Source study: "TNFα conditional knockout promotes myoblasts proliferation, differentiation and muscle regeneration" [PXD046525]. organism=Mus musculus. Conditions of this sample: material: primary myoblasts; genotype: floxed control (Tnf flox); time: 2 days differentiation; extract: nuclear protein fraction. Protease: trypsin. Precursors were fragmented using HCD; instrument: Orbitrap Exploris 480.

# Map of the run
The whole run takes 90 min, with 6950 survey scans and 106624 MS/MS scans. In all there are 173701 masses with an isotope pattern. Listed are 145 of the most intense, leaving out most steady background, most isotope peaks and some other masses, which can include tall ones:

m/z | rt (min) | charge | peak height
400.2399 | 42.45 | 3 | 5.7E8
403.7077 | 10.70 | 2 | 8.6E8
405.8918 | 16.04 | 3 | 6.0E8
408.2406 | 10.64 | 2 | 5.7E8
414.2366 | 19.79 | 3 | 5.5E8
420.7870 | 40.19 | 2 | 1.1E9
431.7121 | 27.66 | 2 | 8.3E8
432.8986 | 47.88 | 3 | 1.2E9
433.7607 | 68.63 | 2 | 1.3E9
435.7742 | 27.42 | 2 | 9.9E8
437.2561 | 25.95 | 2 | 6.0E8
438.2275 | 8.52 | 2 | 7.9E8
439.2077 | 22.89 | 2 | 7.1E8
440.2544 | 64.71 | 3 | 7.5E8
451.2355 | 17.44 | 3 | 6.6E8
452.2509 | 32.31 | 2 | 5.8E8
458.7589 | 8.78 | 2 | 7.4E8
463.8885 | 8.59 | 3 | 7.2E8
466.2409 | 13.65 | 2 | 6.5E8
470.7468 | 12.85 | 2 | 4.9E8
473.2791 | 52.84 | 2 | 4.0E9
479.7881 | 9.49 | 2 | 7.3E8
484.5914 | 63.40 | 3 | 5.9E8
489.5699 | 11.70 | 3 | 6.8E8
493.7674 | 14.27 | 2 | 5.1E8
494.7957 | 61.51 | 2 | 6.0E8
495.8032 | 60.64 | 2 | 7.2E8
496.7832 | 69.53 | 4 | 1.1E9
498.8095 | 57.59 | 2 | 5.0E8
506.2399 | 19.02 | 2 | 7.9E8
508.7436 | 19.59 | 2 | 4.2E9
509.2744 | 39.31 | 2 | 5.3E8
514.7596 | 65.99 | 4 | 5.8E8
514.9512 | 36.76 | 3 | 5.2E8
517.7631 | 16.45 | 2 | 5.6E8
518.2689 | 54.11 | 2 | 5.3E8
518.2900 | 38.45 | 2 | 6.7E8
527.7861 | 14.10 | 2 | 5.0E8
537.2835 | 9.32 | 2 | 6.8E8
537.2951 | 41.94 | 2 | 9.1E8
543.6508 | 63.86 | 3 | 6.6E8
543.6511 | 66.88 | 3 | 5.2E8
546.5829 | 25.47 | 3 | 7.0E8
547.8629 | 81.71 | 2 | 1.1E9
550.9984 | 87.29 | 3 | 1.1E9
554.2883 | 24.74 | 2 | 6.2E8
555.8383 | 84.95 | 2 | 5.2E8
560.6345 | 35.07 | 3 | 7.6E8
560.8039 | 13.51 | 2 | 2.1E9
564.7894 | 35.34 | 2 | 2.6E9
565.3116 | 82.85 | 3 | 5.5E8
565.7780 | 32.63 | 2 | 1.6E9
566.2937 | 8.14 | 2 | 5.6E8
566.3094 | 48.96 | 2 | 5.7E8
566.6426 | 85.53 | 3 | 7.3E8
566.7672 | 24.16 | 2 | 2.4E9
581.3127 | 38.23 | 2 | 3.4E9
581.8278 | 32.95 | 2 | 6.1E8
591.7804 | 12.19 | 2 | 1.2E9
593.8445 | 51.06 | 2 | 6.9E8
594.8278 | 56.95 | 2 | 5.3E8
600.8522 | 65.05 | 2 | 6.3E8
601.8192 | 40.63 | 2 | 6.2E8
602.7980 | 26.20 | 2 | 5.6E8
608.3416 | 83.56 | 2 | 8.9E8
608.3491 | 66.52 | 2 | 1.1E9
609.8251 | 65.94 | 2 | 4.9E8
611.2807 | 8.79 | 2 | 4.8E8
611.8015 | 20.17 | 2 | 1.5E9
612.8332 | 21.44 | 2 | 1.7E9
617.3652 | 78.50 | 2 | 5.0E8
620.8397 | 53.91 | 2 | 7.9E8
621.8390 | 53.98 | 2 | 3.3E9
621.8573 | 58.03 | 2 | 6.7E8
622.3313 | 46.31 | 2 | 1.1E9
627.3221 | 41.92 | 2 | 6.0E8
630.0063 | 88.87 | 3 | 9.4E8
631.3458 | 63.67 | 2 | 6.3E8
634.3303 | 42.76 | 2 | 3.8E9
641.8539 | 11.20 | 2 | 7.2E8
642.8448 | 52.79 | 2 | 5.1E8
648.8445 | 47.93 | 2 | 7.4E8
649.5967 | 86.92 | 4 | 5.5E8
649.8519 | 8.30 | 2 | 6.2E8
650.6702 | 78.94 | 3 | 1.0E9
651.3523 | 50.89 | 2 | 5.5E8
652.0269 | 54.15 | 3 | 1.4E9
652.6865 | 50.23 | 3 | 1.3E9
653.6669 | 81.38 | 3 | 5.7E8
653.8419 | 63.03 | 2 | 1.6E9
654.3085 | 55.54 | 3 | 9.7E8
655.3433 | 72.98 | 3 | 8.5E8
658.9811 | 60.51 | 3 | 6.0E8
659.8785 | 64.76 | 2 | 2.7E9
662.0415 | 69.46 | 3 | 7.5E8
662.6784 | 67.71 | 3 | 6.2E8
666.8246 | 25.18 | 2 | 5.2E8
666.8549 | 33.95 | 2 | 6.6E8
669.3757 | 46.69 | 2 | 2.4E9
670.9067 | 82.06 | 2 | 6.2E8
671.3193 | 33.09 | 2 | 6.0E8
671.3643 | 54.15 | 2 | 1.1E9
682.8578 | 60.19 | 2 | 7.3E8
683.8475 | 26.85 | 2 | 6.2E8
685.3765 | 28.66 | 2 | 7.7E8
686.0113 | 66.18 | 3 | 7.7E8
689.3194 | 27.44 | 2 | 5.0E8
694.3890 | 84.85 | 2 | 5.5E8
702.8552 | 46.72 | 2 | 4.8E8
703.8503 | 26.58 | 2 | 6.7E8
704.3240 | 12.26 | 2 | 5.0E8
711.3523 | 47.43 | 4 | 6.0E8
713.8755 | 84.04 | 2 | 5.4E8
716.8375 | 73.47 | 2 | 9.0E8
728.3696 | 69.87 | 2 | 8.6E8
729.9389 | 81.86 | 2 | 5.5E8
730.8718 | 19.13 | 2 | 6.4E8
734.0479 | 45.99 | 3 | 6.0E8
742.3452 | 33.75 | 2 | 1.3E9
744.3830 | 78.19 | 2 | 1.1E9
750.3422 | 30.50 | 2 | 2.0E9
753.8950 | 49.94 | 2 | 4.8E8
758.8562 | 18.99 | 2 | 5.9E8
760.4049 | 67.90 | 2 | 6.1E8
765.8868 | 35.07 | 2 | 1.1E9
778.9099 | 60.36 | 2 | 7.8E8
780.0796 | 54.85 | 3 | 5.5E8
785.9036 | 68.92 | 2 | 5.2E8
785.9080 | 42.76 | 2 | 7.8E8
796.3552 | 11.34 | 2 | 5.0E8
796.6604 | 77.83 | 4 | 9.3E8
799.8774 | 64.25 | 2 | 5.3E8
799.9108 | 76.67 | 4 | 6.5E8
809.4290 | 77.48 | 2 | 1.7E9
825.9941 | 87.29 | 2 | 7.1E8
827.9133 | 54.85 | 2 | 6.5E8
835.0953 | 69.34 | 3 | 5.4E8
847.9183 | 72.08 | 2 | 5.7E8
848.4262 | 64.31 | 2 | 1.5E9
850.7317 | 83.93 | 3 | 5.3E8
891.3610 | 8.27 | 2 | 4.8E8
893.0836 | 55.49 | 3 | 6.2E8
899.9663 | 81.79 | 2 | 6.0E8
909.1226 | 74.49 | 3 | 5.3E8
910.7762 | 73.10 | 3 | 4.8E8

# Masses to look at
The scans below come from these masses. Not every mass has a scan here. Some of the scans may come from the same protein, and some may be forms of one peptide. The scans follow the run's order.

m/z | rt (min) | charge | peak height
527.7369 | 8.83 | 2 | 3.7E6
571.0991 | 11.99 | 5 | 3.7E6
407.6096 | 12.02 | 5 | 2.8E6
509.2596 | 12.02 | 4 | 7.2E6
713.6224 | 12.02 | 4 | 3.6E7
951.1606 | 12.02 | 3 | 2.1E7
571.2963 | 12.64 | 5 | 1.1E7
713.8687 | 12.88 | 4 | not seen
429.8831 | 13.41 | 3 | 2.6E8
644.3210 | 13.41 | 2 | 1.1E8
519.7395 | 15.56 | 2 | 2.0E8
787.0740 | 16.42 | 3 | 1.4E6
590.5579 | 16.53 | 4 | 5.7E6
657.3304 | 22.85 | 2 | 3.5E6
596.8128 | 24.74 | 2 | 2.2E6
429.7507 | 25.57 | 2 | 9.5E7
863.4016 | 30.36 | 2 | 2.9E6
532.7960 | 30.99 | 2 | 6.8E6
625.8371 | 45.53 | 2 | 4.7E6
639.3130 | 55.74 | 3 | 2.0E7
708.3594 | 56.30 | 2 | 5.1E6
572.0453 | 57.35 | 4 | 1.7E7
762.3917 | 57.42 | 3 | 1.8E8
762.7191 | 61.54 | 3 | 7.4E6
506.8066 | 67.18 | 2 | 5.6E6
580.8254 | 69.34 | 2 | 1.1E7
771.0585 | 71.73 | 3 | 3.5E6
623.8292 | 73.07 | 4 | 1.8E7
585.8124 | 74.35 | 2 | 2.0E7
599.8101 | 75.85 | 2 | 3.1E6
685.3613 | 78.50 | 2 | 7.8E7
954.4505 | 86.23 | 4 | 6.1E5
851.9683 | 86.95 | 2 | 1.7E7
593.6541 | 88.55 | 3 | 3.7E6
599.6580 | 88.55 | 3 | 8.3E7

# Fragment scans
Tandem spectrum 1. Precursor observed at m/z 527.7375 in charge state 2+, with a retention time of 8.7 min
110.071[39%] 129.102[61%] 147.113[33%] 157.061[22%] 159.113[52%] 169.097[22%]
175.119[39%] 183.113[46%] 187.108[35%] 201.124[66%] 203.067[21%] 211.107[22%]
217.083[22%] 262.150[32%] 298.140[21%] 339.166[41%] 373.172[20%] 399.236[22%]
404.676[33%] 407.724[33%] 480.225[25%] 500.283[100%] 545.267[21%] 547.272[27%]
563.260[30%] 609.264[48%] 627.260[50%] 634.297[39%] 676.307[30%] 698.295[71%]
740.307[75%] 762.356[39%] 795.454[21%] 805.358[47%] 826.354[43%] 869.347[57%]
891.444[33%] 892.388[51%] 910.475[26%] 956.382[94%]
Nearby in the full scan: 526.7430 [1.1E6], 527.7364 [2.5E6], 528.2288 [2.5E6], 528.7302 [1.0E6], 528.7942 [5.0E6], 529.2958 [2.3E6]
What each peak is: 698.295: y_6; 201.124: a_2; 627.260: y_5; 826.354: y_7; 339.166: b_3-H2O; 175.119: y_1; 634.297: y_6-CH4SO; 762.356: y_7-CH4SO; 404.676: y_7-H2O(2+); 262.150: y_2; 563.260: y_5-CH4SO; 211.107: b_2-H2O
Peptide candidates:
  EVQASM[Oxidation]MSR - uncertain
  EVQASMM[Oxidation]SR - uncertain
Localization is not certain.
From: Cytoskeleton-associated protein 4 (Ckap4, Q8BMK4)

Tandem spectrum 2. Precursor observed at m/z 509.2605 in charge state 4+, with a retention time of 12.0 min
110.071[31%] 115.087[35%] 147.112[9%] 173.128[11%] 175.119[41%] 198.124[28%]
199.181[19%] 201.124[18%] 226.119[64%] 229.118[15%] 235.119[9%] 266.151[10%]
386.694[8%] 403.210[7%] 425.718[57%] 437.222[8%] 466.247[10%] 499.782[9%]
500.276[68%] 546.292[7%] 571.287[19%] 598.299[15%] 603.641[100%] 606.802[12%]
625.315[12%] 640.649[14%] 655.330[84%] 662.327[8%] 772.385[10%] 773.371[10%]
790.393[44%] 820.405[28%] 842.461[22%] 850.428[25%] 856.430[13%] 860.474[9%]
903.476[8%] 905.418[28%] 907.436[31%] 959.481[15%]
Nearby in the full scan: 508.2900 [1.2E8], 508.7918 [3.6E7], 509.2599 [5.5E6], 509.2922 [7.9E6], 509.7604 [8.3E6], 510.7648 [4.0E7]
What each peak is: 603.641: y_16(3+); 655.330: y_11(2+); 226.119: b_2; 425.718: y_7(2+); 175.119: y_1; 110.071: immonium H; 198.124: a_2; 850.428: y_7; 571.287: y_15(3+); 856.430: y_15(2+); 625.315: y_5; 606.802: y_10(2+); 266.151: PPA internal; 772.385: y_13(2+); 235.119: PH internal; 437.222: y_11(3+); 403.210: PAPH internal
Peptide candidates:
  PQPPAPHPPQHPQNQAHR - probable
From: Cytoskeleton-associated protein 4 (Ckap4, Q8BMK4)

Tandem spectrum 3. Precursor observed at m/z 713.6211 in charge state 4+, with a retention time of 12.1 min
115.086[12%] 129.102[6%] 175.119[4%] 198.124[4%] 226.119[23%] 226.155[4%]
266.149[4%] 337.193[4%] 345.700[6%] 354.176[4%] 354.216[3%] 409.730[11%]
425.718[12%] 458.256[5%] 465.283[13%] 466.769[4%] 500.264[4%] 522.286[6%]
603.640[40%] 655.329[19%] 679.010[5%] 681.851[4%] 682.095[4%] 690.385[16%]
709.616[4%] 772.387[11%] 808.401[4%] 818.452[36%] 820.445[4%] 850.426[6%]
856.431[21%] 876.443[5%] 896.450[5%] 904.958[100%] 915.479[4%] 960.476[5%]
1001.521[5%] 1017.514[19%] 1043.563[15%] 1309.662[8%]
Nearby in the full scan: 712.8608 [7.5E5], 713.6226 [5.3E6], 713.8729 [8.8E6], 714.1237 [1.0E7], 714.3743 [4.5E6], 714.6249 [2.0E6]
Against scan 2, the neutral mass is about 817.44 Da heavier. The two peak together, so the shorter may have broken off the longer in the ion source. The peaks in common include that scan's y_1, y_7, y_7(2+), y_11(2+), y_13(2+), y_15(2+) and y_16(3+). Moved by the same mass: scan 2's b_2 to 1043.563 (b_10 here).
What each peak is: 904.958: y_16(2+); 603.640: y_16(3+); 818.452: b_8; 226.119: PQ internal; 856.431: y_15(2+); 655.329: y_11(2+); 1017.514: y_18(2+); 1043.563: b_10; 465.283: b_5; 425.718: y_7(2+); 772.387: y_13(2+); 409.730: b_8(2+); 1309.662: y_11; 345.700: b_7(2+); 522.286: b_10(2+); 850.426: y_7; 458.256: b_9(2+); 1001.521: b_19(2+); 960.476: y_17-NH3(2+); 896.450: y_16-NH3(2+); 500.264: PPAPH internal; 820.445: b_16(2+); 175.119: y_1; 354.176: PQQ internal; 266.149: PPA internal; 226.155: b_2; 198.124: PQ-CO internal
Peptide candidates:
  KPPAAPQQPQPPAPHPPQHPQNQAHR - probable
From: Cytoskeleton-associated protein 4 (Ckap4, Q8BMK4)

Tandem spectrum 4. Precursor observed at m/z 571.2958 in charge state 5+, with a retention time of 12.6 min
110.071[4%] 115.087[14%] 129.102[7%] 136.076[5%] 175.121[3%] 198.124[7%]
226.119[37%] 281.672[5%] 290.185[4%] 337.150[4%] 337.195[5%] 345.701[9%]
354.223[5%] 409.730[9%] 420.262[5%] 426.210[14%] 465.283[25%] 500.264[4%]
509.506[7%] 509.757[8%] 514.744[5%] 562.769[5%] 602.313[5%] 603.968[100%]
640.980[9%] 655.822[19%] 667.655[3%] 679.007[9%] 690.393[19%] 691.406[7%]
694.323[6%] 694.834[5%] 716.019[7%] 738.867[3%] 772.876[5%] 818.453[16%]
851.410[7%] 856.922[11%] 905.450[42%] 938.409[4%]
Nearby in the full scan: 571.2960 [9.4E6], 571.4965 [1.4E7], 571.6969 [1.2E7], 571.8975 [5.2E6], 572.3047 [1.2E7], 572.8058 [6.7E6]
Compared with scan 3, this peptide measures about 0.99 Da heavier. Shared peaks include scan 3's b_5, b_7(2+), b_8, b_8(2+) and y_1. Shifted by that mass, divided by the ion's charge: scan 3's y_7 to 851.410, y_7(2+) to 426.210, y_11(2+) to 655.822, y_13(2+) to 772.876, y_15(2+) to 856.922.
What each peak is: 603.968: y_16(3+); 905.450: y_16(2+); 226.119: PQ internal; 465.283: b_5; 690.393: b_7; 655.822: y_11(2+); 818.453: b_8; 426.210: y_7(2+); 856.922: y_15(2+); 679.007: y_18(3+); 409.730: b_8(2+); 345.701: b_7(2+); 198.124: PQ-CO internal; 851.410: y_7; 772.876: y_13(2+); 281.672: b_6(2+); 500.264: PPAPH internal; 110.071: immonium H; 175.121: y_1
Peptide candidates:
  KPPAAPQQPQPPAPHPPQHPQN[Deamidated]QAHR - favoured
From: Cytoskeleton-associated protein 4 (Ckap4, Q8BMK4), if the peptide is right

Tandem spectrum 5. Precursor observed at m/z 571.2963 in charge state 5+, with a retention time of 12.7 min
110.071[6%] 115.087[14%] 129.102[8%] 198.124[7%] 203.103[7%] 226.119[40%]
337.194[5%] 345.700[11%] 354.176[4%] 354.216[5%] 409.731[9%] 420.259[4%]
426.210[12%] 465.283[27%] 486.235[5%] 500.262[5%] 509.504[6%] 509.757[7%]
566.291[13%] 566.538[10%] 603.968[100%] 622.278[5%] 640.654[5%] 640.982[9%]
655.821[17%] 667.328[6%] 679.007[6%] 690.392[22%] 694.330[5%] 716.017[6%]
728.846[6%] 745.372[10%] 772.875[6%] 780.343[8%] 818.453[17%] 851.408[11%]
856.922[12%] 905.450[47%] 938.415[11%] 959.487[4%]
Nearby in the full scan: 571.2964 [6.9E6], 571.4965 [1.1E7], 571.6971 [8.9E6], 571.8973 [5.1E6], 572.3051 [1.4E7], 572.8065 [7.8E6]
Relative to scan 3, the neutral mass is about 0.99 Da heavier. Shared peaks include scan 3's b_5, b_7(2+), b_8 and b_8(2+). Moved by the same mass, divided by the ion's charge: scan 3's y_7 to 851.408, y_7(2+) to 426.210, y_11(2+) to 655.821, y_13(2+) to 772.875, y_15(2+) to 856.922.
What each peak is: 603.968: y_16(3+); 905.450: y_16(2+); 226.119: PQ internal; 465.283: b_5; 690.392: b_7; 655.821: y_11(2+); 818.453: b_8; 426.210: y_7(2+); 856.922: y_15(2+); 345.700: b_7(2+); 851.408: y_7; 409.731: b_8(2+); 198.124: PQ-CO internal; 679.007: y_18(3+); 772.875: y_13(2+); 110.071: immonium H; 500.262: PPAPH internal; 354.176: PQQ internal
Peptide candidates:
  KPPAAPQQPQPPAPHPPQHPQN[Deamidated]QAHR - favoured
From: Cytoskeleton-associated protein 4 (Ckap4, Q8BMK4), if the peptide is right

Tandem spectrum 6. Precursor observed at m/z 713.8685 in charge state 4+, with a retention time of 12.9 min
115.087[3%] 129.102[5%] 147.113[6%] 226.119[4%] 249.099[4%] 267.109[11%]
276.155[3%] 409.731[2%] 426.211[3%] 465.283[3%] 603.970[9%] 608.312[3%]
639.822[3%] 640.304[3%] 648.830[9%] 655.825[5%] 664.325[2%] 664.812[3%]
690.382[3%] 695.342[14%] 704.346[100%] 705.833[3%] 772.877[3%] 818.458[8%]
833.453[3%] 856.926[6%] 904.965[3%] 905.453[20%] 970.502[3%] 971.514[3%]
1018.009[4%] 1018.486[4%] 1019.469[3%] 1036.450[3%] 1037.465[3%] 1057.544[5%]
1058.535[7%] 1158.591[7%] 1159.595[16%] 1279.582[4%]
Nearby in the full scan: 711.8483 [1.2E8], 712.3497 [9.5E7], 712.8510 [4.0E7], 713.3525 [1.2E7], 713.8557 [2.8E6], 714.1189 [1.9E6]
Relative to scan 3, this peptide measures about 0.99 Da heavier. Shared peaks include scan 3's b_5, b_8 and b_8(2+). Shifted by that mass, divided by the ion's charge: that scan's y_7(2+) to 426.211, y_11(2+) to 655.825, y_13(2+) to 772.877, y_15(2+) to 856.926, y_16(2+) to 905.453.
What each peak is: 905.453: y_16(2+); 603.970: y_16(3+); 818.458: b_8; 856.926: y_15(2+); 655.825: y_11(2+); 1018.009: y_18(2+); 465.283: b_5; 426.211: y_7(2+); 772.877: y_13(2+); 409.731: b_8(2+)
Peptide candidates:
  KPPAAPQQPQPPAPHPPQHPQN[Deamidated]QAHR - favoured
From: Cytoskeleton-associated protein 4 (Ckap4, Q8BMK4), if the peptide is right

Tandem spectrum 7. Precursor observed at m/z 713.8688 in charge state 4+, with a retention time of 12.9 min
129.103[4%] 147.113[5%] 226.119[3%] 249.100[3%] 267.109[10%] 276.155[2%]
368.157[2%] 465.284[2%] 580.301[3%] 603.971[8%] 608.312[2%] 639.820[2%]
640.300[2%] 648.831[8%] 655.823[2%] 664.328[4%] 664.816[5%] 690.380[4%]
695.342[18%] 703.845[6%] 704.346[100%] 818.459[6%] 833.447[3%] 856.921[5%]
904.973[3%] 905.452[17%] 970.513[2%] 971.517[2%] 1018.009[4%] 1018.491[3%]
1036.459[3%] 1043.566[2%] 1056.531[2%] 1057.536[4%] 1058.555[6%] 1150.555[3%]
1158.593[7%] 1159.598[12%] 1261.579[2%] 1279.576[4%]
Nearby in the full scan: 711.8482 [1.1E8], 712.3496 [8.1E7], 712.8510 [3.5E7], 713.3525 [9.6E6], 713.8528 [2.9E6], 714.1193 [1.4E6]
Against scan 3, this peptide measures about 0.99 Da heavier. Recurring here: scan 3's b_5, b_8 and b_10. Shifted by that mass, divided by the ion's charge: that scan's y_11(2+) to 655.823, y_15(2+) to 856.921, y_16(2+) to 905.452, y_16(3+) to 603.971, y_18(2+) to 1018.009.
What each peak is: 905.452: y_16(2+); 603.971: y_16(3+); 818.459: b_8; 856.921: y_15(2+); 1018.009: y_18(2+); 465.284: b_5; 655.823: y_11(2+); 1043.566: b_10
Peptide candidates:
  KPPAAPQQPQPPAPHPPQHPQN[Deamidated]QAHR - uncertain
From: Cytoskeleton-associated protein 4 (Ckap4, Q8BMK4), if the peptide is right

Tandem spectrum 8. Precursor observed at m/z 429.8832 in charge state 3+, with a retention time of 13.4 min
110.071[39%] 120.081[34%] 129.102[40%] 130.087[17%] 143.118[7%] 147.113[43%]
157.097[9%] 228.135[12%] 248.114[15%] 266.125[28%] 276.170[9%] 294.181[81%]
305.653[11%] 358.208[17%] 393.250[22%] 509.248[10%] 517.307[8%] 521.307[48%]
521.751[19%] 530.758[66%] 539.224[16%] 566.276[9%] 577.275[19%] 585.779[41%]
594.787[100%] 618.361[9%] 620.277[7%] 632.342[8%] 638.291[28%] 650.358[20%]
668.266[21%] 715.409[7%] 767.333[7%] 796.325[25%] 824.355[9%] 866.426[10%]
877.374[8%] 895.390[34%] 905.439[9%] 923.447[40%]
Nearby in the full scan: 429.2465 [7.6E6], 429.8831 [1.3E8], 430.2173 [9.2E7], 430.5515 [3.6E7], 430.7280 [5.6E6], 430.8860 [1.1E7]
What each peak is: 594.787: y_12(2+); 294.181: y_2; 530.758: y_10(2+); 521.307: y_5; 147.113: y_1; 585.779: y_12-H2O(2+); 129.102: a_2; 923.447: y_9; 110.071: immonium H; 895.390: b_10; 120.081: immonium F; 638.291: b_7; 266.125: GAH internal; 393.250: y_3; 650.358: y_6; 521.751: y_10-H2O(2+); 130.087: y_1-NH3; 228.135: b_3; 866.426: y_8; 509.248: b_6; 905.439: y_9-H2O; 824.355: b_9; 276.170: y_2-H2O; 157.097: b_2; 566.276: y_11(2+); 877.374: b_10-H2O; 632.342: y_6-H2O; 620.277: b_7-H2O; 767.333: b_8
Peptide candidates:
  VGAHGSEEGAVFK - secure
From: Cytoskeleton-associated protein 4 (Ckap4, Q8BMK4)

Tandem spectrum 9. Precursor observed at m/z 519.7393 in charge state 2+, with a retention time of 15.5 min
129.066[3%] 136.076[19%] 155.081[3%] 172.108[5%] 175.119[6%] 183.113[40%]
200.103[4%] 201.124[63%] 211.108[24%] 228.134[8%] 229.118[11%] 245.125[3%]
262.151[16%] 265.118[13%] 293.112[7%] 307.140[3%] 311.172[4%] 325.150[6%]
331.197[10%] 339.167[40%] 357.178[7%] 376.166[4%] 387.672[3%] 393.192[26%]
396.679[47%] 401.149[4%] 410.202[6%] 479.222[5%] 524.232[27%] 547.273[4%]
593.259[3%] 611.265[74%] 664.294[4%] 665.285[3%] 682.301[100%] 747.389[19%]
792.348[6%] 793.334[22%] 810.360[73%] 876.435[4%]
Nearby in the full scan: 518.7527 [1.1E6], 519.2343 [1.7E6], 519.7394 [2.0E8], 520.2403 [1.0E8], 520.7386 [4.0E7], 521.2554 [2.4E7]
What each peak is: 682.301: y_6; 611.265: y_5; 810.360: y_7; 201.124: a_2; 396.679: y_7-H2O(2+); 339.167: b_3-H2O; 524.232: y_4; 393.192: y_3; 211.108: b_2-H2O; 793.334: y_7-NH3; 262.151: y_2; 229.118: b_2; 228.134: VQ internal; 357.178: b_3; 410.202: b_4-H2O; 175.119: y_1; 792.348: y_7-H2O; 172.108: QA-CO internal; 200.103: QA internal; 664.294: y_6-H2O; 376.166: y_3-NH3; 245.125: y_2-NH3; 593.259: y_5-H2O
Peptide candidates:
  EVQASMMSR - secure
From: Cytoskeleton-associated protein 4 (Ckap4, Q8BMK4)
Apparently also in the isolation window: YESLTDPSK, charge 2, m/z 520.25; its peaks: 293.112: b_2; 331.197: y_3; 547.273: y_5; 747.389: y_7; 876.435: y_8

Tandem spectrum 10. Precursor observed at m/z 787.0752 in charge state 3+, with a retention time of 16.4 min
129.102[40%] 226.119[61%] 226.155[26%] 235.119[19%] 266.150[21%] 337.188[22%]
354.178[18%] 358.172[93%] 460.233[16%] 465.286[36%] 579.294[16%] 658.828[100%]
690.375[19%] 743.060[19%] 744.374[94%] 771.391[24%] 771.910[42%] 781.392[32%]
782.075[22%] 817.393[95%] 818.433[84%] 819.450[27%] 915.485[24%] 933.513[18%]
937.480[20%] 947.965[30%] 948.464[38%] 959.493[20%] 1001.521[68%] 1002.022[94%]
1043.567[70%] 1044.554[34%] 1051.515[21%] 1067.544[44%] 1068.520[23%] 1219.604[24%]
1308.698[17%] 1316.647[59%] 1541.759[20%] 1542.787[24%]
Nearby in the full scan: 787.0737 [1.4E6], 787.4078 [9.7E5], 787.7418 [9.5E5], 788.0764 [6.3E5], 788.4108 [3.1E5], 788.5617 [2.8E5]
Relative to scan 3, the neutral mass is about 492.25 Da lighter. Recurring here: scan 3's b_2, b_5, b_10 and b_19(2+). Shifted by that mass, divided by the ion's charge: scan 3's y_7 to 358.172 (y_3 here), y_11 to 817.393 (y_7 here), y_16(2+) to 658.828 (y_12(2+) here), y_18(2+) to 771.391 (y_14(2+) here).
What each peak is: 658.828: y_12(2+); 817.393: y_7; 1002.022: b_19(2+) isotope; 744.374: y_21(3+); 358.172: y_3; 1043.567: b_10; 1001.521: b_19(2+); 226.119: PQ internal; 1316.647: y_12; 1067.544: y_20(2+); 771.910: b_15(2+); 948.464: y_17(2+) isotope; 465.286: b_5; 781.392: precursor-NH3(3+); 947.965: y_17(2+); 226.155: b_2; 771.391: y_14(2+); 1219.604: y_11; 1542.787: b_15; 337.188: b_7-NH3(2+); 1051.515: y_9; 266.150: PPA internal; 1541.759: y_14; 235.119: PH internal; 354.178: PQQ internal; 1308.698: b_13; 460.233: HPPQ internal
Peptide candidates:
  KPPAAPQQPQPPAPHPPQHPQN - probable
From: Cytoskeleton-associated protein 4 (Ckap4, Q8BMK4)

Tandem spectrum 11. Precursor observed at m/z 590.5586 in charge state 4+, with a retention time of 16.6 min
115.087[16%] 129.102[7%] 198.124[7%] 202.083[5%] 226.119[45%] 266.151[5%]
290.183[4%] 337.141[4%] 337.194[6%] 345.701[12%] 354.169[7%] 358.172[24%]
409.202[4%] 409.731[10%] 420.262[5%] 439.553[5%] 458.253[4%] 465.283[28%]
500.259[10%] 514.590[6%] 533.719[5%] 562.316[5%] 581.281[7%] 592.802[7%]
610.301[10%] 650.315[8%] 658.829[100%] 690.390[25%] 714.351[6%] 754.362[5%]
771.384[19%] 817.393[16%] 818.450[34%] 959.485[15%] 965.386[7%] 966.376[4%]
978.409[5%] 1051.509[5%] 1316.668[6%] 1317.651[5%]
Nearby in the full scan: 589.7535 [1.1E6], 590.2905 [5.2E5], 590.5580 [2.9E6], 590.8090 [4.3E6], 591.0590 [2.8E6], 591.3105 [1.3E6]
The same neutral mass as scan 10, in a different charge state and at about the same time. The peaks in common include scan 10's b_5, y_3, y_7, y_9, y_12, y_12(2+) and y_14(2+).
What each peak is: 658.829: y_12(2+); 226.119: PQ internal; 818.450: b_8; 465.283: b_5; 690.390: b_7; 358.172: y_3; 771.384: y_14(2+); 817.393: y_7; 345.701: b_7(2+); 409.731: b_8(2+); 610.301: y_11(2+); 500.259: PPAPH internal; 650.315: y_12-NH3(2+); 198.124: PQ-CO internal; 714.351: y_13-NH3(2+); 1316.668: y_12; 514.590: y_14(3+); 439.553: y_12(3+); 266.151: PPA internal; 1051.509: y_9; 409.202: y_7(2+); 458.253: b_9(2+)
Peptide candidates:
  KPPAAPQQPQPPAPHPPQHPQN - probable
From: Cytoskeleton-associated protein 4 (Ckap4, Q8BMK4)

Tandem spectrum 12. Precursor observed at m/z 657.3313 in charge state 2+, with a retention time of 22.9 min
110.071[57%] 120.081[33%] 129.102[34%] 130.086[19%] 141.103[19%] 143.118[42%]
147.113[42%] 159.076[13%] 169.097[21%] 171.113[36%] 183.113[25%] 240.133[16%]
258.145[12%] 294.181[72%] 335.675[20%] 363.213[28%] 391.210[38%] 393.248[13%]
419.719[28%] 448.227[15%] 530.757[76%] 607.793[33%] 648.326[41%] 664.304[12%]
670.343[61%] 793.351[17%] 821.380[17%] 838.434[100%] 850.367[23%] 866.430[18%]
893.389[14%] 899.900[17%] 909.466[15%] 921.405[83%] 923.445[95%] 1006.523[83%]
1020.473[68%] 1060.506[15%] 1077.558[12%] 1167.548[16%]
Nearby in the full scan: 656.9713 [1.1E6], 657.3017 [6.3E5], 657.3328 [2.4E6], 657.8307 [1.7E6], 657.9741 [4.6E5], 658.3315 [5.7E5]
What each peak is: nothing assigned
Peptide candidates: not identified

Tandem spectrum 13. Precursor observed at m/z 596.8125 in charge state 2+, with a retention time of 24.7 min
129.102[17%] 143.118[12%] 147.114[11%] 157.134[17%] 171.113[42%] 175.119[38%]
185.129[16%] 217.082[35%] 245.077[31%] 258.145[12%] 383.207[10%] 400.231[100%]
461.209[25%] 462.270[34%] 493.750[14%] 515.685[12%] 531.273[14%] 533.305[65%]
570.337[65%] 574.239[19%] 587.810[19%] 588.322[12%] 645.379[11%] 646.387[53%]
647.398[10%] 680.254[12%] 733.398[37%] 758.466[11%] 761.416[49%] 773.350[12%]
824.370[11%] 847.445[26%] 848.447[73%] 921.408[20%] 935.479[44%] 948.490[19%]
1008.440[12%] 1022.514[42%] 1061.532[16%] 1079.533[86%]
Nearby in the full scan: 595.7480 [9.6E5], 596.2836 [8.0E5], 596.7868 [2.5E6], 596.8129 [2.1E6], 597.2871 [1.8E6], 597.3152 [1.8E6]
What each peak is: 1079.533: y_11; 848.447: y_8; 533.305: y_5; 646.387: y_6; 761.416: y_7; 935.479: y_9; 171.113: b_2; 1022.514: y_10; 175.119: y_1; 462.270: y_4; 587.810: precursor-H2O(2+); 157.134: LA-CO internal; 1061.532: y_11-H2O; 185.129: LA internal; 258.145: b_3; 143.118: a_2
Peptide candidates:
  LGSSSDLASTVR - secure
From: Cytoskeleton-associated protein 4 (Ckap4, Q8BMK4)

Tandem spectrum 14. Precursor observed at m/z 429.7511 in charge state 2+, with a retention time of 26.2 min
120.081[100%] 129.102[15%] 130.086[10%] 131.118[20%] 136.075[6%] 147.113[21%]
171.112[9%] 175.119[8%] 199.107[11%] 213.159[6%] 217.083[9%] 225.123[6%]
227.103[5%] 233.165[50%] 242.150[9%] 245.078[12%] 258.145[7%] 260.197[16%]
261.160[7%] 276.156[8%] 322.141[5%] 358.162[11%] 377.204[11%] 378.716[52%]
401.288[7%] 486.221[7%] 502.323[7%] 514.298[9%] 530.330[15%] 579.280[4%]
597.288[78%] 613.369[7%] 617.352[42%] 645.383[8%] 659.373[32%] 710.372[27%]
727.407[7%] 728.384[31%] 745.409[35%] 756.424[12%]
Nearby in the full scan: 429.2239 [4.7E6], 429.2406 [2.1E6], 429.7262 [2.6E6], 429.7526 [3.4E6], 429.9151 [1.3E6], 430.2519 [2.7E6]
What each peak is: 617.352: y_5; 745.409: y_6; 728.384: y_6-NH3; 147.113: y_1; 260.197: y_2; 129.102: y_1-H2O; 358.162: DLE internal; 130.086: y_1-NH3; 242.150: b_2; 502.323: y_4; 486.221: QDLE internal; 225.123: b_2-NH3
Peptide candidates:
  LQDLELK - favoured
  LQN[Deamidated]EILK - outside chance
More than one peptide fits the precursor and some of the fragments.
From: Vigilin (Hdlbp, Q8VDJ3) (or a close relative), if the peptide is right

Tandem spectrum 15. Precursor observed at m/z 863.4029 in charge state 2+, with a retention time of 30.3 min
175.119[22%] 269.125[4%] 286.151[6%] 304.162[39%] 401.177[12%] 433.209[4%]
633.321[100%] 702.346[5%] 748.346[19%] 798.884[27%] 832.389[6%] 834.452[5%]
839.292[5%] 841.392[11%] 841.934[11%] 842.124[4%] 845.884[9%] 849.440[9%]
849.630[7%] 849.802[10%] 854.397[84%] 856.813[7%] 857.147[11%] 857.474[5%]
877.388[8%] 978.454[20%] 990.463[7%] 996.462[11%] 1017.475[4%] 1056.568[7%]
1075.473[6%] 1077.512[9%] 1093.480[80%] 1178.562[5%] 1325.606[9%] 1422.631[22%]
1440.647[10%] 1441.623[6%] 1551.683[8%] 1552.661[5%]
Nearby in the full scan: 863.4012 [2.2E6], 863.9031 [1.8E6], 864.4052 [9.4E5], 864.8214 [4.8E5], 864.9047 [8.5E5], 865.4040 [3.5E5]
What each peak is: 633.321: y_5; 854.397: precursor-H2O(2+); 1093.480: b_9; 304.162: y_2; 798.884: y_13(2+); 175.119: y_1; 1422.631: b_12; 978.454: b_8; 748.346: y_6; 401.177: b_3; 1440.647: y_12; 1325.606: y_11; 1077.512: y_9; 877.388: y_7; 1551.683: b_13; 990.463: y_8; 286.151: b_2; 1075.473: b_9-H2O; 832.389: b_7-NH3; 1178.562: y_10; 269.125: b_2-NH3; 433.209: y_3
Peptide candidates:
  ERDFTSLEN[Deamidated]TVEER - secure
From: Cytoskeleton-associated protein 4 (Ckap4, Q8BMK4)

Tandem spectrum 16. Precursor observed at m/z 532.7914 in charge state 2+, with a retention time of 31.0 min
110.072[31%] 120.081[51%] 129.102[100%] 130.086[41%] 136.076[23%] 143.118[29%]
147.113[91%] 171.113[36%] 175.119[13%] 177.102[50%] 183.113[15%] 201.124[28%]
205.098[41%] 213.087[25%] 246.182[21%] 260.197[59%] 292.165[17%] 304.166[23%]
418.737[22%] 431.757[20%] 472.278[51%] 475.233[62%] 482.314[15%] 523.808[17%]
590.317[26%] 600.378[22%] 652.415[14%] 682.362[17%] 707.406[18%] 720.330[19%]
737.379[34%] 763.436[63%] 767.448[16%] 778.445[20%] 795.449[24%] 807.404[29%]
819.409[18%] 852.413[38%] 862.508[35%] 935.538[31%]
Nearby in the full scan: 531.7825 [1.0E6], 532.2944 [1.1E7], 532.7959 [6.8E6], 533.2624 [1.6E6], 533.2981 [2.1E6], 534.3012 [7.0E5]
What each peak is: 129.102: y_1-H2O; 147.113: y_1; 130.086: y_1-NH3; 110.072: immonium H; 201.124: a_2; 418.737: y_8(2+); 246.182: y_2; 720.330: b_7; 819.409: b_8; 767.448: y_7; 482.314: y_4; 652.415: y_6
Peptide candidates:
  DLS[Dehydrated]DGIHVVK - favoured
  DLSD[Dehydrated]GIHVVK - outside chance
Localization is not certain.
From: Cytoskeleton-associated protein 4 (Ckap4, Q8BMK4)

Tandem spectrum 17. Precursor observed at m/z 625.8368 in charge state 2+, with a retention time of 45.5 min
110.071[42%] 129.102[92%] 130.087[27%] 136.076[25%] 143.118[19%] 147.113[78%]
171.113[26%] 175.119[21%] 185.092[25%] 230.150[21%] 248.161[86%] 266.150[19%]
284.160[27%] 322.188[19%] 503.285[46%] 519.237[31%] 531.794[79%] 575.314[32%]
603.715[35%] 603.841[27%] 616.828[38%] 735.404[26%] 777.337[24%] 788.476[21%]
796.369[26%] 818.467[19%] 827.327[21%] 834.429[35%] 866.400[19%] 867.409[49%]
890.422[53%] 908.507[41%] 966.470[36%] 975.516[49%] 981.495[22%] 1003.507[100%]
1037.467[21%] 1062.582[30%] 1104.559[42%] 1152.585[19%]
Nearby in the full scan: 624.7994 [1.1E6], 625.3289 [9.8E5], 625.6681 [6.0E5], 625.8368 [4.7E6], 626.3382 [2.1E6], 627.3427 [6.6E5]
What each peak is: 1003.507: b_9; 129.102: y_1-H2O; 248.161: y_2; 147.113: y_1; 890.422: b_8; 975.516: a_9; 1104.559: b_10; 616.828: precursor-H2O(2+); 519.237: b_4; 130.087: y_1-NH3; 777.337: b_7; 230.150: y_2-H2O
Peptide candidates:
  EFLEGSNLITK - outside chance
  KRKPGMNYEK - outside chance
More than one peptide fits the precursor and some of the fragments.
From: SLIT-ROBO Rho GTPase-activating protein 1 (Srgap1, Q91Z69), if the peptide is right

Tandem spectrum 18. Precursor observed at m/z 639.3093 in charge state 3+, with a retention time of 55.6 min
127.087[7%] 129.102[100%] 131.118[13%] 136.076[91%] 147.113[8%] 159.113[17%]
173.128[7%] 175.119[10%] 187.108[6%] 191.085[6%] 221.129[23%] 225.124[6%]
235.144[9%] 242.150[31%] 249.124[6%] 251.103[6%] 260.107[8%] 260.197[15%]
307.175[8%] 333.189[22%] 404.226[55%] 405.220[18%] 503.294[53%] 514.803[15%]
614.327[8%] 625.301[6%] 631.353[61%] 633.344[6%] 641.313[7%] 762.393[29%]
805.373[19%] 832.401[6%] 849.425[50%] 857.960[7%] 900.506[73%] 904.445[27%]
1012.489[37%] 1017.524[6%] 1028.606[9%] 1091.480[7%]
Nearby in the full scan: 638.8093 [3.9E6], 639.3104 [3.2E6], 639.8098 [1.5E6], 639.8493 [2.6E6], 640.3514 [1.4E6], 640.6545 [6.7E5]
What each peak is: 136.076: immonium Y; 631.353: y_6; 404.226: y_4; 503.294: y_5; 849.425: y_8; 1012.489: y_9; 242.150: b_2; 762.393: y_7; 904.445: b_8; 333.189: y_3; 805.373: b_7; 175.119: y_1; 307.175: y_6-H2O(2+); 260.107: MQ internal; 614.327: y_6-NH3; 251.103: YS internal; 832.401: y_8-NH3; 225.124: b_2-NH3
Peptide candidates:
  LQYVEDGVYSMQVASAR - probable
From: Cytoskeleton-associated protein 4 (Ckap4, Q8BMK4)

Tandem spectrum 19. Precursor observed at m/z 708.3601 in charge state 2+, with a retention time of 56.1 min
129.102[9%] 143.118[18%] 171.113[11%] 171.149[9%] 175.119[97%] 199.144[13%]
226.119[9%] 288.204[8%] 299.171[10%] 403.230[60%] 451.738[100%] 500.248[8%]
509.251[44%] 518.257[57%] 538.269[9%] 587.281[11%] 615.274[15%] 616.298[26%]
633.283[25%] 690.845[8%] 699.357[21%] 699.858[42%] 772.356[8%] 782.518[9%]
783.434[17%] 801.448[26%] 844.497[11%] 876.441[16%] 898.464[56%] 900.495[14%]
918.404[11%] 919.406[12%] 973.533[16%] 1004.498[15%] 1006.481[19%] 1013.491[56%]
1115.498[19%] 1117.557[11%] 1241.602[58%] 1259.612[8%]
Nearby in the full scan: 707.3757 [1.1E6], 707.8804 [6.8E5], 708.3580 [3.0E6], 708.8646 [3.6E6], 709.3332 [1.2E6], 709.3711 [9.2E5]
What each peak is: 451.738: y_7(2+); 175.119: y_1; 403.230: y_3; 1241.602: b_11; 518.257: y_4; 898.464: b_8; 1013.491: b_9; 509.251: y_8(2+); 633.283: y_5; 699.357: precursor-H2O(2+); 1115.498: y_9-NH3; 143.118: a_2; 783.434: b_7; 615.274: y_5-H2O; 171.113: b_2; 500.248: y_4-H2O; 772.356: y_6-NH3
Peptide candidates:
  GLLDDLRN[Deamidated]DLDR - secure
From: Cytoskeleton-associated protein 4 (Ckap4, Q8BMK4)

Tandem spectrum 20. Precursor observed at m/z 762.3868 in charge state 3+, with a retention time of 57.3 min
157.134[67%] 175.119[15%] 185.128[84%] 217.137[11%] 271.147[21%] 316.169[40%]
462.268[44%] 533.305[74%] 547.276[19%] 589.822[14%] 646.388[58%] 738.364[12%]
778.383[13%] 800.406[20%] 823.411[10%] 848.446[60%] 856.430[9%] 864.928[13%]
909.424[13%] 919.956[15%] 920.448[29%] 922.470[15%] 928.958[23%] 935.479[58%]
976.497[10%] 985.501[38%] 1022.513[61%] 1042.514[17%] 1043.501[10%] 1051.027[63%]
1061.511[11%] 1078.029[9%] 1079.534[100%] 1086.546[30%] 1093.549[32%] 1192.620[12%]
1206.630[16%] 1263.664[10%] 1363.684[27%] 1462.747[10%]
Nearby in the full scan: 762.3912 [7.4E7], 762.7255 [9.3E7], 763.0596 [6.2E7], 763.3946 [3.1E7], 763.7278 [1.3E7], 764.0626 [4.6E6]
Against scan 13, this peptide measures about 1092.53 Da heavier. Recurring here: that scan's y_1, y_4, y_5, y_6, y_8, y_9, y_10 and y_11. Shifted by that mass: that scan's b_2 to 1263.664 (b_12 here).
What each peak is: 1079.534: y_11; 185.128: b_2; 533.305: y_5; 157.134: a_2; 1051.027: y_20(2+); 1022.513: y_10; 848.446: y_8; 646.388: y_6; 935.479: y_9; 462.268: y_4; 316.169: b_3; 985.501: y_19(2+); 1093.549: b_10; 1086.546: y_21(2+); 920.448: y_18-NH3(2+); 1363.684: y_14; 928.958: y_18(2+); 800.406: y_16(2+); 547.276: b_10(2+); 1042.514: y_20-NH3(2+); 1206.630: b_11; 919.956: y_18-H2O(2+); 175.119: y_1; 864.928: y_17(2+); 1192.620: y_12; 1263.664: b_12; 823.411: b_7; 1462.747: y_15; 976.497: y_19-H2O(2+); 1078.029: y_21-NH3(2+)
Peptide candidates:
  LAMLQEHVGNLGSSSDLASTVR - probable
From: Cytoskeleton-associated protein 4 (Ckap4, Q8BMK4)

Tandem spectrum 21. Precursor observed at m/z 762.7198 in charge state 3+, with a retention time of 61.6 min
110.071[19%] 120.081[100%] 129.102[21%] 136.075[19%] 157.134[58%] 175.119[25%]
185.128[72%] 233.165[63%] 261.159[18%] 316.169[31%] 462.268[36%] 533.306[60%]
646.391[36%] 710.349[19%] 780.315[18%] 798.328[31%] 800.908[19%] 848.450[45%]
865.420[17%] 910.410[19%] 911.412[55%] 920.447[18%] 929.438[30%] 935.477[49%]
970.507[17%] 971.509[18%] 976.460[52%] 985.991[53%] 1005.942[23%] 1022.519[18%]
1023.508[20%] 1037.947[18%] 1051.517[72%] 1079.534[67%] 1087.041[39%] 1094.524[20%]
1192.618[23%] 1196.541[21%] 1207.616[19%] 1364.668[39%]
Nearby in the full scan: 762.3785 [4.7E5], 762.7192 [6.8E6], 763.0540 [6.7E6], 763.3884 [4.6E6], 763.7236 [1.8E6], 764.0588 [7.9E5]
Against scan 20, this peptide measures about 1.00 Da heavier. The peaks in common include that scan's y_4, y_5, y_6, y_8, y_9, y_10, y_11 and y_12. Shifted by that mass, divided by the ion's charge: that scan's b_10 to 1094.524, b_11 to 1207.616, y_14 to 1364.668, y_16(2+) to 800.908, y_17(2+) to 865.420.
What each peak is: 1051.517: y_20(2+); 185.128: b_2; 1079.534: y_11; 533.306: y_5; 157.134: a_2; 985.991: y_19(2+); 935.477: y_9; 848.450: y_8; 1364.668: y_14; 1087.041: y_21(2+); 462.268: y_4; 646.391: y_6; 316.169: b_3; 175.119: y_1; 1192.618: y_12; 1094.524: b_10; 110.071: immonium H; 800.908: y_16(2+); 1207.616: b_11; 920.447: y_18-H2O(2+); 1022.519: y_10; 865.420: y_17(2+)
Peptide candidates:
  LAMLQEHVGN[Deamidated]LGSSSDLASTVR - secure
From: Cytoskeleton-associated protein 4 (Ckap4, Q8BMK4)

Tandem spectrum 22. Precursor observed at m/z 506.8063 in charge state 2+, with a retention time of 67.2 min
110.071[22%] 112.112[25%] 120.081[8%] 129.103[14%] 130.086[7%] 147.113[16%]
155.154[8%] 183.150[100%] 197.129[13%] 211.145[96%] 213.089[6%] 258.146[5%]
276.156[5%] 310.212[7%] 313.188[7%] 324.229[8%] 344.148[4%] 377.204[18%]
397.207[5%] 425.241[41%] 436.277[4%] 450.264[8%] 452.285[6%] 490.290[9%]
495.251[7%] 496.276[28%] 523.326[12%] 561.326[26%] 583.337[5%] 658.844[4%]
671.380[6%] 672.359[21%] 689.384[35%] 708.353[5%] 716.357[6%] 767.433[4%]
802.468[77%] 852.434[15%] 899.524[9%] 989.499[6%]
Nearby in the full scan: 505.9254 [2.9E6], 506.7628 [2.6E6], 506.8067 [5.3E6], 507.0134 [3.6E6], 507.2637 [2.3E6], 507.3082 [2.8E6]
What each peak is: nothing assigned
Peptide candidates: no confident match

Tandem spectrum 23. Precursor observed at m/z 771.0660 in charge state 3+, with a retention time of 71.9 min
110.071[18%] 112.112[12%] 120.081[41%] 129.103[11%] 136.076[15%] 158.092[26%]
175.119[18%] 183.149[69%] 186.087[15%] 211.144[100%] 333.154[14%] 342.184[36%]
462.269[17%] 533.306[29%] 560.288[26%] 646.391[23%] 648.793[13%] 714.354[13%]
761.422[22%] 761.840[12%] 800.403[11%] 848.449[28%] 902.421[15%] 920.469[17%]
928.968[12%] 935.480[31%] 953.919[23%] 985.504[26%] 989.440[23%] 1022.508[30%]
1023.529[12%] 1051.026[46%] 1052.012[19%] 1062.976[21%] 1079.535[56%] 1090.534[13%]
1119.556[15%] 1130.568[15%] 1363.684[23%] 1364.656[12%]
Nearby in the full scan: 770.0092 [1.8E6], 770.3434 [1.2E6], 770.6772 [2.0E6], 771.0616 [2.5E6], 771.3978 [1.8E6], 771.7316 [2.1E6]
Compared with scan 20, the neutral mass is about 26.04 Da heavier. The peaks in common include that scan's y_9, y_10, y_11, y_14, y_16(2+), y_18(2+), y_19(2+) and y_20(2+). Shifted by that mass, divided by the ion's charge: that scan's b_10(2+) to 560.288.
What each peak is: 211.144: b_2; 183.149: a_2; 1079.535: y_11; 1051.026: y_20(2+); 342.184: b_3; 935.480: y_9; 1022.508: y_10; 533.306: y_5; 848.449: y_8; 560.288: b_10(2+); 985.504: y_19(2+); 158.092: y_1-NH3; 646.391: y_6; 1363.684: y_14; 761.422: y_7; 175.119: y_1; 110.071: immonium H; 462.269: y_4; 1119.556: b_10; 112.112: a_1; 928.968: y_18(2+); 800.403: y_16(2+)
Peptide candidates:
  [Delta:H(2)C(2)]-LAMLQEHVGNLGSSSDLASTVR - probable
From: Cytoskeleton-associated protein 4 (Ckap4, Q8BMK4)

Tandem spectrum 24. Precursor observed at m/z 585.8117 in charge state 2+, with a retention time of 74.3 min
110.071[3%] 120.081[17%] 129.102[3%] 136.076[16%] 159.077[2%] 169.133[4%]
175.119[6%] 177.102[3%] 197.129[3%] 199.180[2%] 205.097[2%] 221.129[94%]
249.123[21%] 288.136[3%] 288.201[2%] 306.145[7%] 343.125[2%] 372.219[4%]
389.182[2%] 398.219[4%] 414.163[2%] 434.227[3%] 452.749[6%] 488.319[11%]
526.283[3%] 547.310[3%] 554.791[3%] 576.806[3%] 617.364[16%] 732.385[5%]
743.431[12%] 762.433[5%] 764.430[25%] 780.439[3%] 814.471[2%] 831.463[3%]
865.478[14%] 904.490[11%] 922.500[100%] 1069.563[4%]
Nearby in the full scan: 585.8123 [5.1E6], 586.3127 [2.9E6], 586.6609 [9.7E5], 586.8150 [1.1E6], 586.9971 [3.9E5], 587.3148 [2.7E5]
What each peak is: 922.500: y_8; 221.129: a_2; 764.430: y_6; 249.123: b_2; 120.081: immonium F; 617.364: y_5; 865.478: y_7; 488.319: y_4; 904.490: y_8-H2O; 306.145: b_3; 175.119: y_1; 452.749: y_8-H2O(2+); 1069.563: y_9; 288.136: b_3-H2O; 526.283: y_9-H2O(2+); 177.102: FG-CO internal; 576.806: precursor-H2O(2+); 288.201: y_2; 389.182: b_4-H2O; 205.097: FG internal; 159.077: GT internal
Peptide candidates:
  TFGTFESLLR - secure
From: Cytoskeleton-associated protein 4 (Ckap4, Q8BMK4)

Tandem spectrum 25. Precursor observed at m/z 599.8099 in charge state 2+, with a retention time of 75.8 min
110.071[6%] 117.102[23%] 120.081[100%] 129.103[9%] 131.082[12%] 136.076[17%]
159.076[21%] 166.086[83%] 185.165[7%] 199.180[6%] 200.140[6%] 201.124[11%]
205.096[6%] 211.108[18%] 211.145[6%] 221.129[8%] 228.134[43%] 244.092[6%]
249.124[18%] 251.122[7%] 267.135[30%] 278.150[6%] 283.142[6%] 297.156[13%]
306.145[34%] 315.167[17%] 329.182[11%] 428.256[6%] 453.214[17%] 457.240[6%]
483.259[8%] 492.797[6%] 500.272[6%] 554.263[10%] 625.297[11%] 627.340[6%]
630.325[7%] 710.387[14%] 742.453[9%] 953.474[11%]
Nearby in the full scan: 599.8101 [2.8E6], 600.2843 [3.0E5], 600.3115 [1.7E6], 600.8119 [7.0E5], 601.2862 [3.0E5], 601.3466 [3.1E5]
What each peak is: 120.081: immonium F; 166.086: y_1; 228.134: b_2; 306.145: y_3-H2O; 267.135: y_2; 159.076: GT internal; 211.108: b_2-NH3; 249.124: y_2-H2O; 453.214: y_4-H2O; 315.167: b_3; 710.387: b_7-H2O; 297.156: b_3-H2O; 131.082: GT-CO internal; 625.297: y_6-H2O; 329.182: QSL internal; 201.124: SL internal; 953.474: y_9-H2O; 554.263: y_5-H2O; 205.096: FG internal; 428.256: b_4; 200.140: a_2; 457.240: QSLQ internal
Peptide candidates:
  VQSLQATFGTF - secure
From: Cytoskeleton-associated protein 4 (Ckap4, Q8BMK4)

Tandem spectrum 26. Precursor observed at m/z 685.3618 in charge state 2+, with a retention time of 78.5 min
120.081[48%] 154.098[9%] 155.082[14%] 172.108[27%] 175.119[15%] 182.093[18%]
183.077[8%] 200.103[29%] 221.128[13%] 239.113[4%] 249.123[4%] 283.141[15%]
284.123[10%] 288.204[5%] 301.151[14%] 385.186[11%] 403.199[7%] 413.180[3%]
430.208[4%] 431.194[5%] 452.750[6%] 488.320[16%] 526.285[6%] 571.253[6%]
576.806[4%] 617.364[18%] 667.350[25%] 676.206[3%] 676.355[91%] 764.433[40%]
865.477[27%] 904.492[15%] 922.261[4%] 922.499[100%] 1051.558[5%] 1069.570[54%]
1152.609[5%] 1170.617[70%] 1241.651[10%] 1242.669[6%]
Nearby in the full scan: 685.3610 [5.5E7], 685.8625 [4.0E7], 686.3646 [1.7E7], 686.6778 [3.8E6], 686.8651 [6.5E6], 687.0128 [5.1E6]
Against scan 24, the neutral mass is about 199.10 Da heavier. The peaks in common include that scan's y_1, y_2, y_4, y_5, y_6, y_7, y_8 and y_9.
What each peak is: 922.499: y_8; 676.355: precursor-H2O(2+); 1170.617: y_10; 1069.570: y_9; 120.081: immonium F; 764.433: y_6; 200.103: b_2; 172.108: a_2; 865.477: y_7; 617.364: y_5; 182.093: b_2-H2O; 488.320: y_4; 904.492: y_8-H2O; 175.119: y_1; 283.141: b_3-H2O; 301.151: b_3; 221.128: TF-CO internal; 284.123: b_3-NH3; 1241.651: y_11; 183.077: b_2-NH3; 452.750: y_8-H2O(2+); 526.285: y_9-H2O(2+); 288.204: y_2; 1152.609: y_10-H2O; 1051.558: y_9-H2O; 431.194: b_4-NH3; 576.806: y_10-H2O(2+); 249.123: TF internal; 430.208: b_4-H2O
Peptide candidates:
  QATFGTFESLLR - secure
From: Cytoskeleton-associated protein 4 (Ckap4, Q8BMK4)

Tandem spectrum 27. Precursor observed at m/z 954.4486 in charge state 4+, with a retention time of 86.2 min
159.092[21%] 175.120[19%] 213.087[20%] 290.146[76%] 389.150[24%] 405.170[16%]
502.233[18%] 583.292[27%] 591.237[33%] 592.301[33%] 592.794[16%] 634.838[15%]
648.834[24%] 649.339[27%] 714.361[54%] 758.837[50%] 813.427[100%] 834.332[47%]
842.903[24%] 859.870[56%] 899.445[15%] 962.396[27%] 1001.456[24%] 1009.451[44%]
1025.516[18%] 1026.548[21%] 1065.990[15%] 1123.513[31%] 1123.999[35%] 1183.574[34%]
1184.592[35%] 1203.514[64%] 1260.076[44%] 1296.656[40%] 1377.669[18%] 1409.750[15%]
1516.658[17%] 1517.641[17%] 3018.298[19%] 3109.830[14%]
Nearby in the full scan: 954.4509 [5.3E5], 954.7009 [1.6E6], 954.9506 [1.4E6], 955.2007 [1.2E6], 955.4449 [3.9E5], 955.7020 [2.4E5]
What each peak is: 813.427: b_7; 290.146: y_2; 1203.514: y_20(2+); 859.870: y_15(2+); 714.361: b_6; 758.837: y_13(2+); 834.332: y_7; 1260.076: y_21(2+); 1009.451: y_17(2+); 1296.656: b_12; 1183.574: b_11; 591.237: y_5; 592.301: b_11(2+); 1123.513: y_19(2+); 962.396: y_8; 649.339: b_12(2+) isotope; 583.292: b_11-H2O(2+); 1001.456: y_26(3+); 842.903: b_15(2+); 648.834: b_12(2+); 389.150: LC[Carbamidomethyl]D internal; 159.092: immonium W; 213.087: PD internal; 175.120: y_1; 1025.516: b_9; 1377.669: b_24(2+); 502.233: LLC[Carbamidomethyl]D internal; 1516.658: y_13; 405.170: y_3; 899.445: b_16(2+); 1065.990: y_18(2+); 1409.750: b_13
Peptide candidates:
  IMRPTDVPDTGLLC[Carbamidomethyl]DLLWSDPDKDVQGWGEN[Deamidated]DR - secure
From: Serine/threonine-protein phosphatase PP1-beta catalytic subunit (Ppp1cb, P62141)

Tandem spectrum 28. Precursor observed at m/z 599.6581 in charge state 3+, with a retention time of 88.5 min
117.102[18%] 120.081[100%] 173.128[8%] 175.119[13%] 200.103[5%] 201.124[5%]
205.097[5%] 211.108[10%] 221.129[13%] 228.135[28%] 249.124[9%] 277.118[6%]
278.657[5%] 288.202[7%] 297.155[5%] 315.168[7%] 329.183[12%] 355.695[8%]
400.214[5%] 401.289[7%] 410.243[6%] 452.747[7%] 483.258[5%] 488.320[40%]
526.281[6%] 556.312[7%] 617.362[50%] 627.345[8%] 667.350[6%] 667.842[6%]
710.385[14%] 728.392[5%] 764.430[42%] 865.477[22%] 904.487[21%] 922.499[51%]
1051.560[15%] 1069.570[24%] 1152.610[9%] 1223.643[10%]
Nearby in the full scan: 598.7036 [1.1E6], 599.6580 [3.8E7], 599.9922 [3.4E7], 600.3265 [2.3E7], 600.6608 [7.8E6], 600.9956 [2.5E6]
Compared with scan 26, this peptide measures about 427.24 Da heavier. The peaks in common include that scan's y_1, y_2, y_4, y_5, y_6, y_7, y_8 and y_9. Moved by the same mass: scan 26's b_2 to 627.345 (b_6 here), b_3 to 728.392 (b_7 here).
What each peak is: 120.081: immonium F; 922.499: y_8; 617.362: y_5; 764.430: y_6; 488.320: y_4; 228.135: b_2; 1069.570: y_9; 865.477: y_7; 904.487: y_8-H2O; 1051.560: y_9-H2O; 710.385: b_7-H2O; 175.119: y_1; 221.129: TF-CO internal; 329.183: QSL internal; 211.108: b_2-NH3; 1223.643: y_11-H2O; 1152.610: y_10-H2O; 249.124: TF internal; 627.345: b_6; 173.128: SL-CO internal; 401.289: y_3; 556.312: b_5; 288.202: y_2; 452.747: y_8-H2O(2+); 315.168: b_3; 526.281: y_9-H2O(2+); 277.118: FE internal; 410.243: b_4-H2O; 728.392: b_7; 201.124: SL internal; 200.103: QA internal; 297.155: b_3-H2O; 205.097: FG internal
Peptide candidates:
  VQSLQATFGTFESLLR - secure
From: Cytoskeleton-associated protein 4 (Ckap4, Q8BMK4)

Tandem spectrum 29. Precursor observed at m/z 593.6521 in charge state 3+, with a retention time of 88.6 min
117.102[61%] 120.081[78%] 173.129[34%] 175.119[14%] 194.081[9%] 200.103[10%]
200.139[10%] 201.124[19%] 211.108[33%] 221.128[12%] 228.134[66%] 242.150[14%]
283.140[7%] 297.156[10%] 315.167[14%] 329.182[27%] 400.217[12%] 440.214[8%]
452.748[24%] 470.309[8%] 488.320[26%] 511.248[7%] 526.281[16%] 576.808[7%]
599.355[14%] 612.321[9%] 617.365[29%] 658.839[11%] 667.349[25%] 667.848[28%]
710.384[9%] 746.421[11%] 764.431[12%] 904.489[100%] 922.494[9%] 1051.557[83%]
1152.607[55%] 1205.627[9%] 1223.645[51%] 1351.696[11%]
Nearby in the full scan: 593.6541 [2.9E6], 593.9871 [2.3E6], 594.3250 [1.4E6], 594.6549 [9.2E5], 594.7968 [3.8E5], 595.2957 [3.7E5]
What each peak is: nothing assigned
Peptide candidates: no peptide assigned

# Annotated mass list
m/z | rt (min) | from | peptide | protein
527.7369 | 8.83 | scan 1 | EVQASM[Oxidation]MSR (site uncertain) | Ckap4
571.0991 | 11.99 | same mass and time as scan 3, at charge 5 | KPPAAPQQPQPPAPHPPQHPQNQAHR | Ckap4
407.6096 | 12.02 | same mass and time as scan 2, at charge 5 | PQPPAPHPPQHPQNQAHR | Ckap4
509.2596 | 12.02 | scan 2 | PQPPAPHPPQHPQNQAHR | Ckap4
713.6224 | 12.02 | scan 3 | KPPAAPQQPQPPAPHPPQHPQNQAHR | Ckap4
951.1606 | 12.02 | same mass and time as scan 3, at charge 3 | KPPAAPQQPQPPAPHPPQHPQNQAHR | Ckap4
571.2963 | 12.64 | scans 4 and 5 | KPPAAPQQPQPPAPHPPQHPQN[Deamidated]QAHR (uncertain) | Ckap4, if the peptide is right
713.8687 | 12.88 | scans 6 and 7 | KPPAAPQQPQPPAPHPPQHPQN[Deamidated]QAHR (uncertain) | Ckap4, if the peptide is right
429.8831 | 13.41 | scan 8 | VGAHGSEEGAVFK | Ckap4
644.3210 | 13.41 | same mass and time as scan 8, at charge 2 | VGAHGSEEGAVFK | Ckap4
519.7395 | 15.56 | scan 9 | EVQASMMSR | Ckap4
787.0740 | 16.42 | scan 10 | KPPAAPQQPQPPAPHPPQHPQN | Ckap4
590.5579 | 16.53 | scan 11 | KPPAAPQQPQPPAPHPPQHPQN | Ckap4
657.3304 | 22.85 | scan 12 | no label | -
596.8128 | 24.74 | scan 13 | LGSSSDLASTVR | Ckap4
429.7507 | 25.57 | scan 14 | LQDLELK (uncertain) | Hdlbp (or a close relative), if the peptide is right
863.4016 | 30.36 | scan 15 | ERDFTSLEN[Deamidated]TVEER | Ckap4
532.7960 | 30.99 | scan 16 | DLS[Dehydrated]DGIHVVK (site uncertain) | Ckap4
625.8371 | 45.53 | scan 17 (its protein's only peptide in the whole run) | EFLEGSNLITK (only a guess) | Srgap1, if the peptide is right (rests on one peptide)
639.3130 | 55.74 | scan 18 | LQYVEDGVYSMQVASAR | Ckap4
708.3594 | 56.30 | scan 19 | GLLDDLRN[Deamidated]DLDR | Ckap4
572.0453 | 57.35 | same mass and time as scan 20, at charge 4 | LAMLQEHVGNLGSSSDLASTVR | Ckap4
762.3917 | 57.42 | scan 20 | LAMLQEHVGNLGSSSDLASTVR | Ckap4
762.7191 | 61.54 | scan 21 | LAMLQEHVGN[Deamidated]LGSSSDLASTVR | Ckap4
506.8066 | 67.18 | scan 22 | no label | -
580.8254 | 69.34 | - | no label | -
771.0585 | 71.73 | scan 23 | [Delta:H(2)C(2)]-LAMLQEHVGNLGSSSDLASTVR | Ckap4
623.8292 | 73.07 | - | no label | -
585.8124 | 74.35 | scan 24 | TFGTFESLLR | Ckap4
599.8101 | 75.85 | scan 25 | VQSLQATFGTF | Ckap4
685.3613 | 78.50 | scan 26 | QATFGTFESLLR | Ckap4
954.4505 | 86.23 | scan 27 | IMRPTDVPDTGLLC[Carbamidomethyl]DLLWSDPDKDVQGWGEN[Deamidated]DR | Ppp1cb
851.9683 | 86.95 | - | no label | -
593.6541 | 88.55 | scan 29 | no label | -
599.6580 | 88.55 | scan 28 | VQSLQATFGTFESLLR | Ckap4

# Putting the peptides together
- Scans 1, 2, 3, 8, 9, 10, 11, 13, 15, 16, 18, 19, 20, 21, 23, 24, 25, 26 and 28: 15 peptides of Cytoskeleton-associated protein 4 (Ckap4, Q8BMK4). These scans cover residues 35-60, 141-156, 193-202, 206-219, 275-283, 362-374, 393-409, 428-449 and 552-563 of its 575 residues. Scans 4, 5, 6 and 7 may belong here too.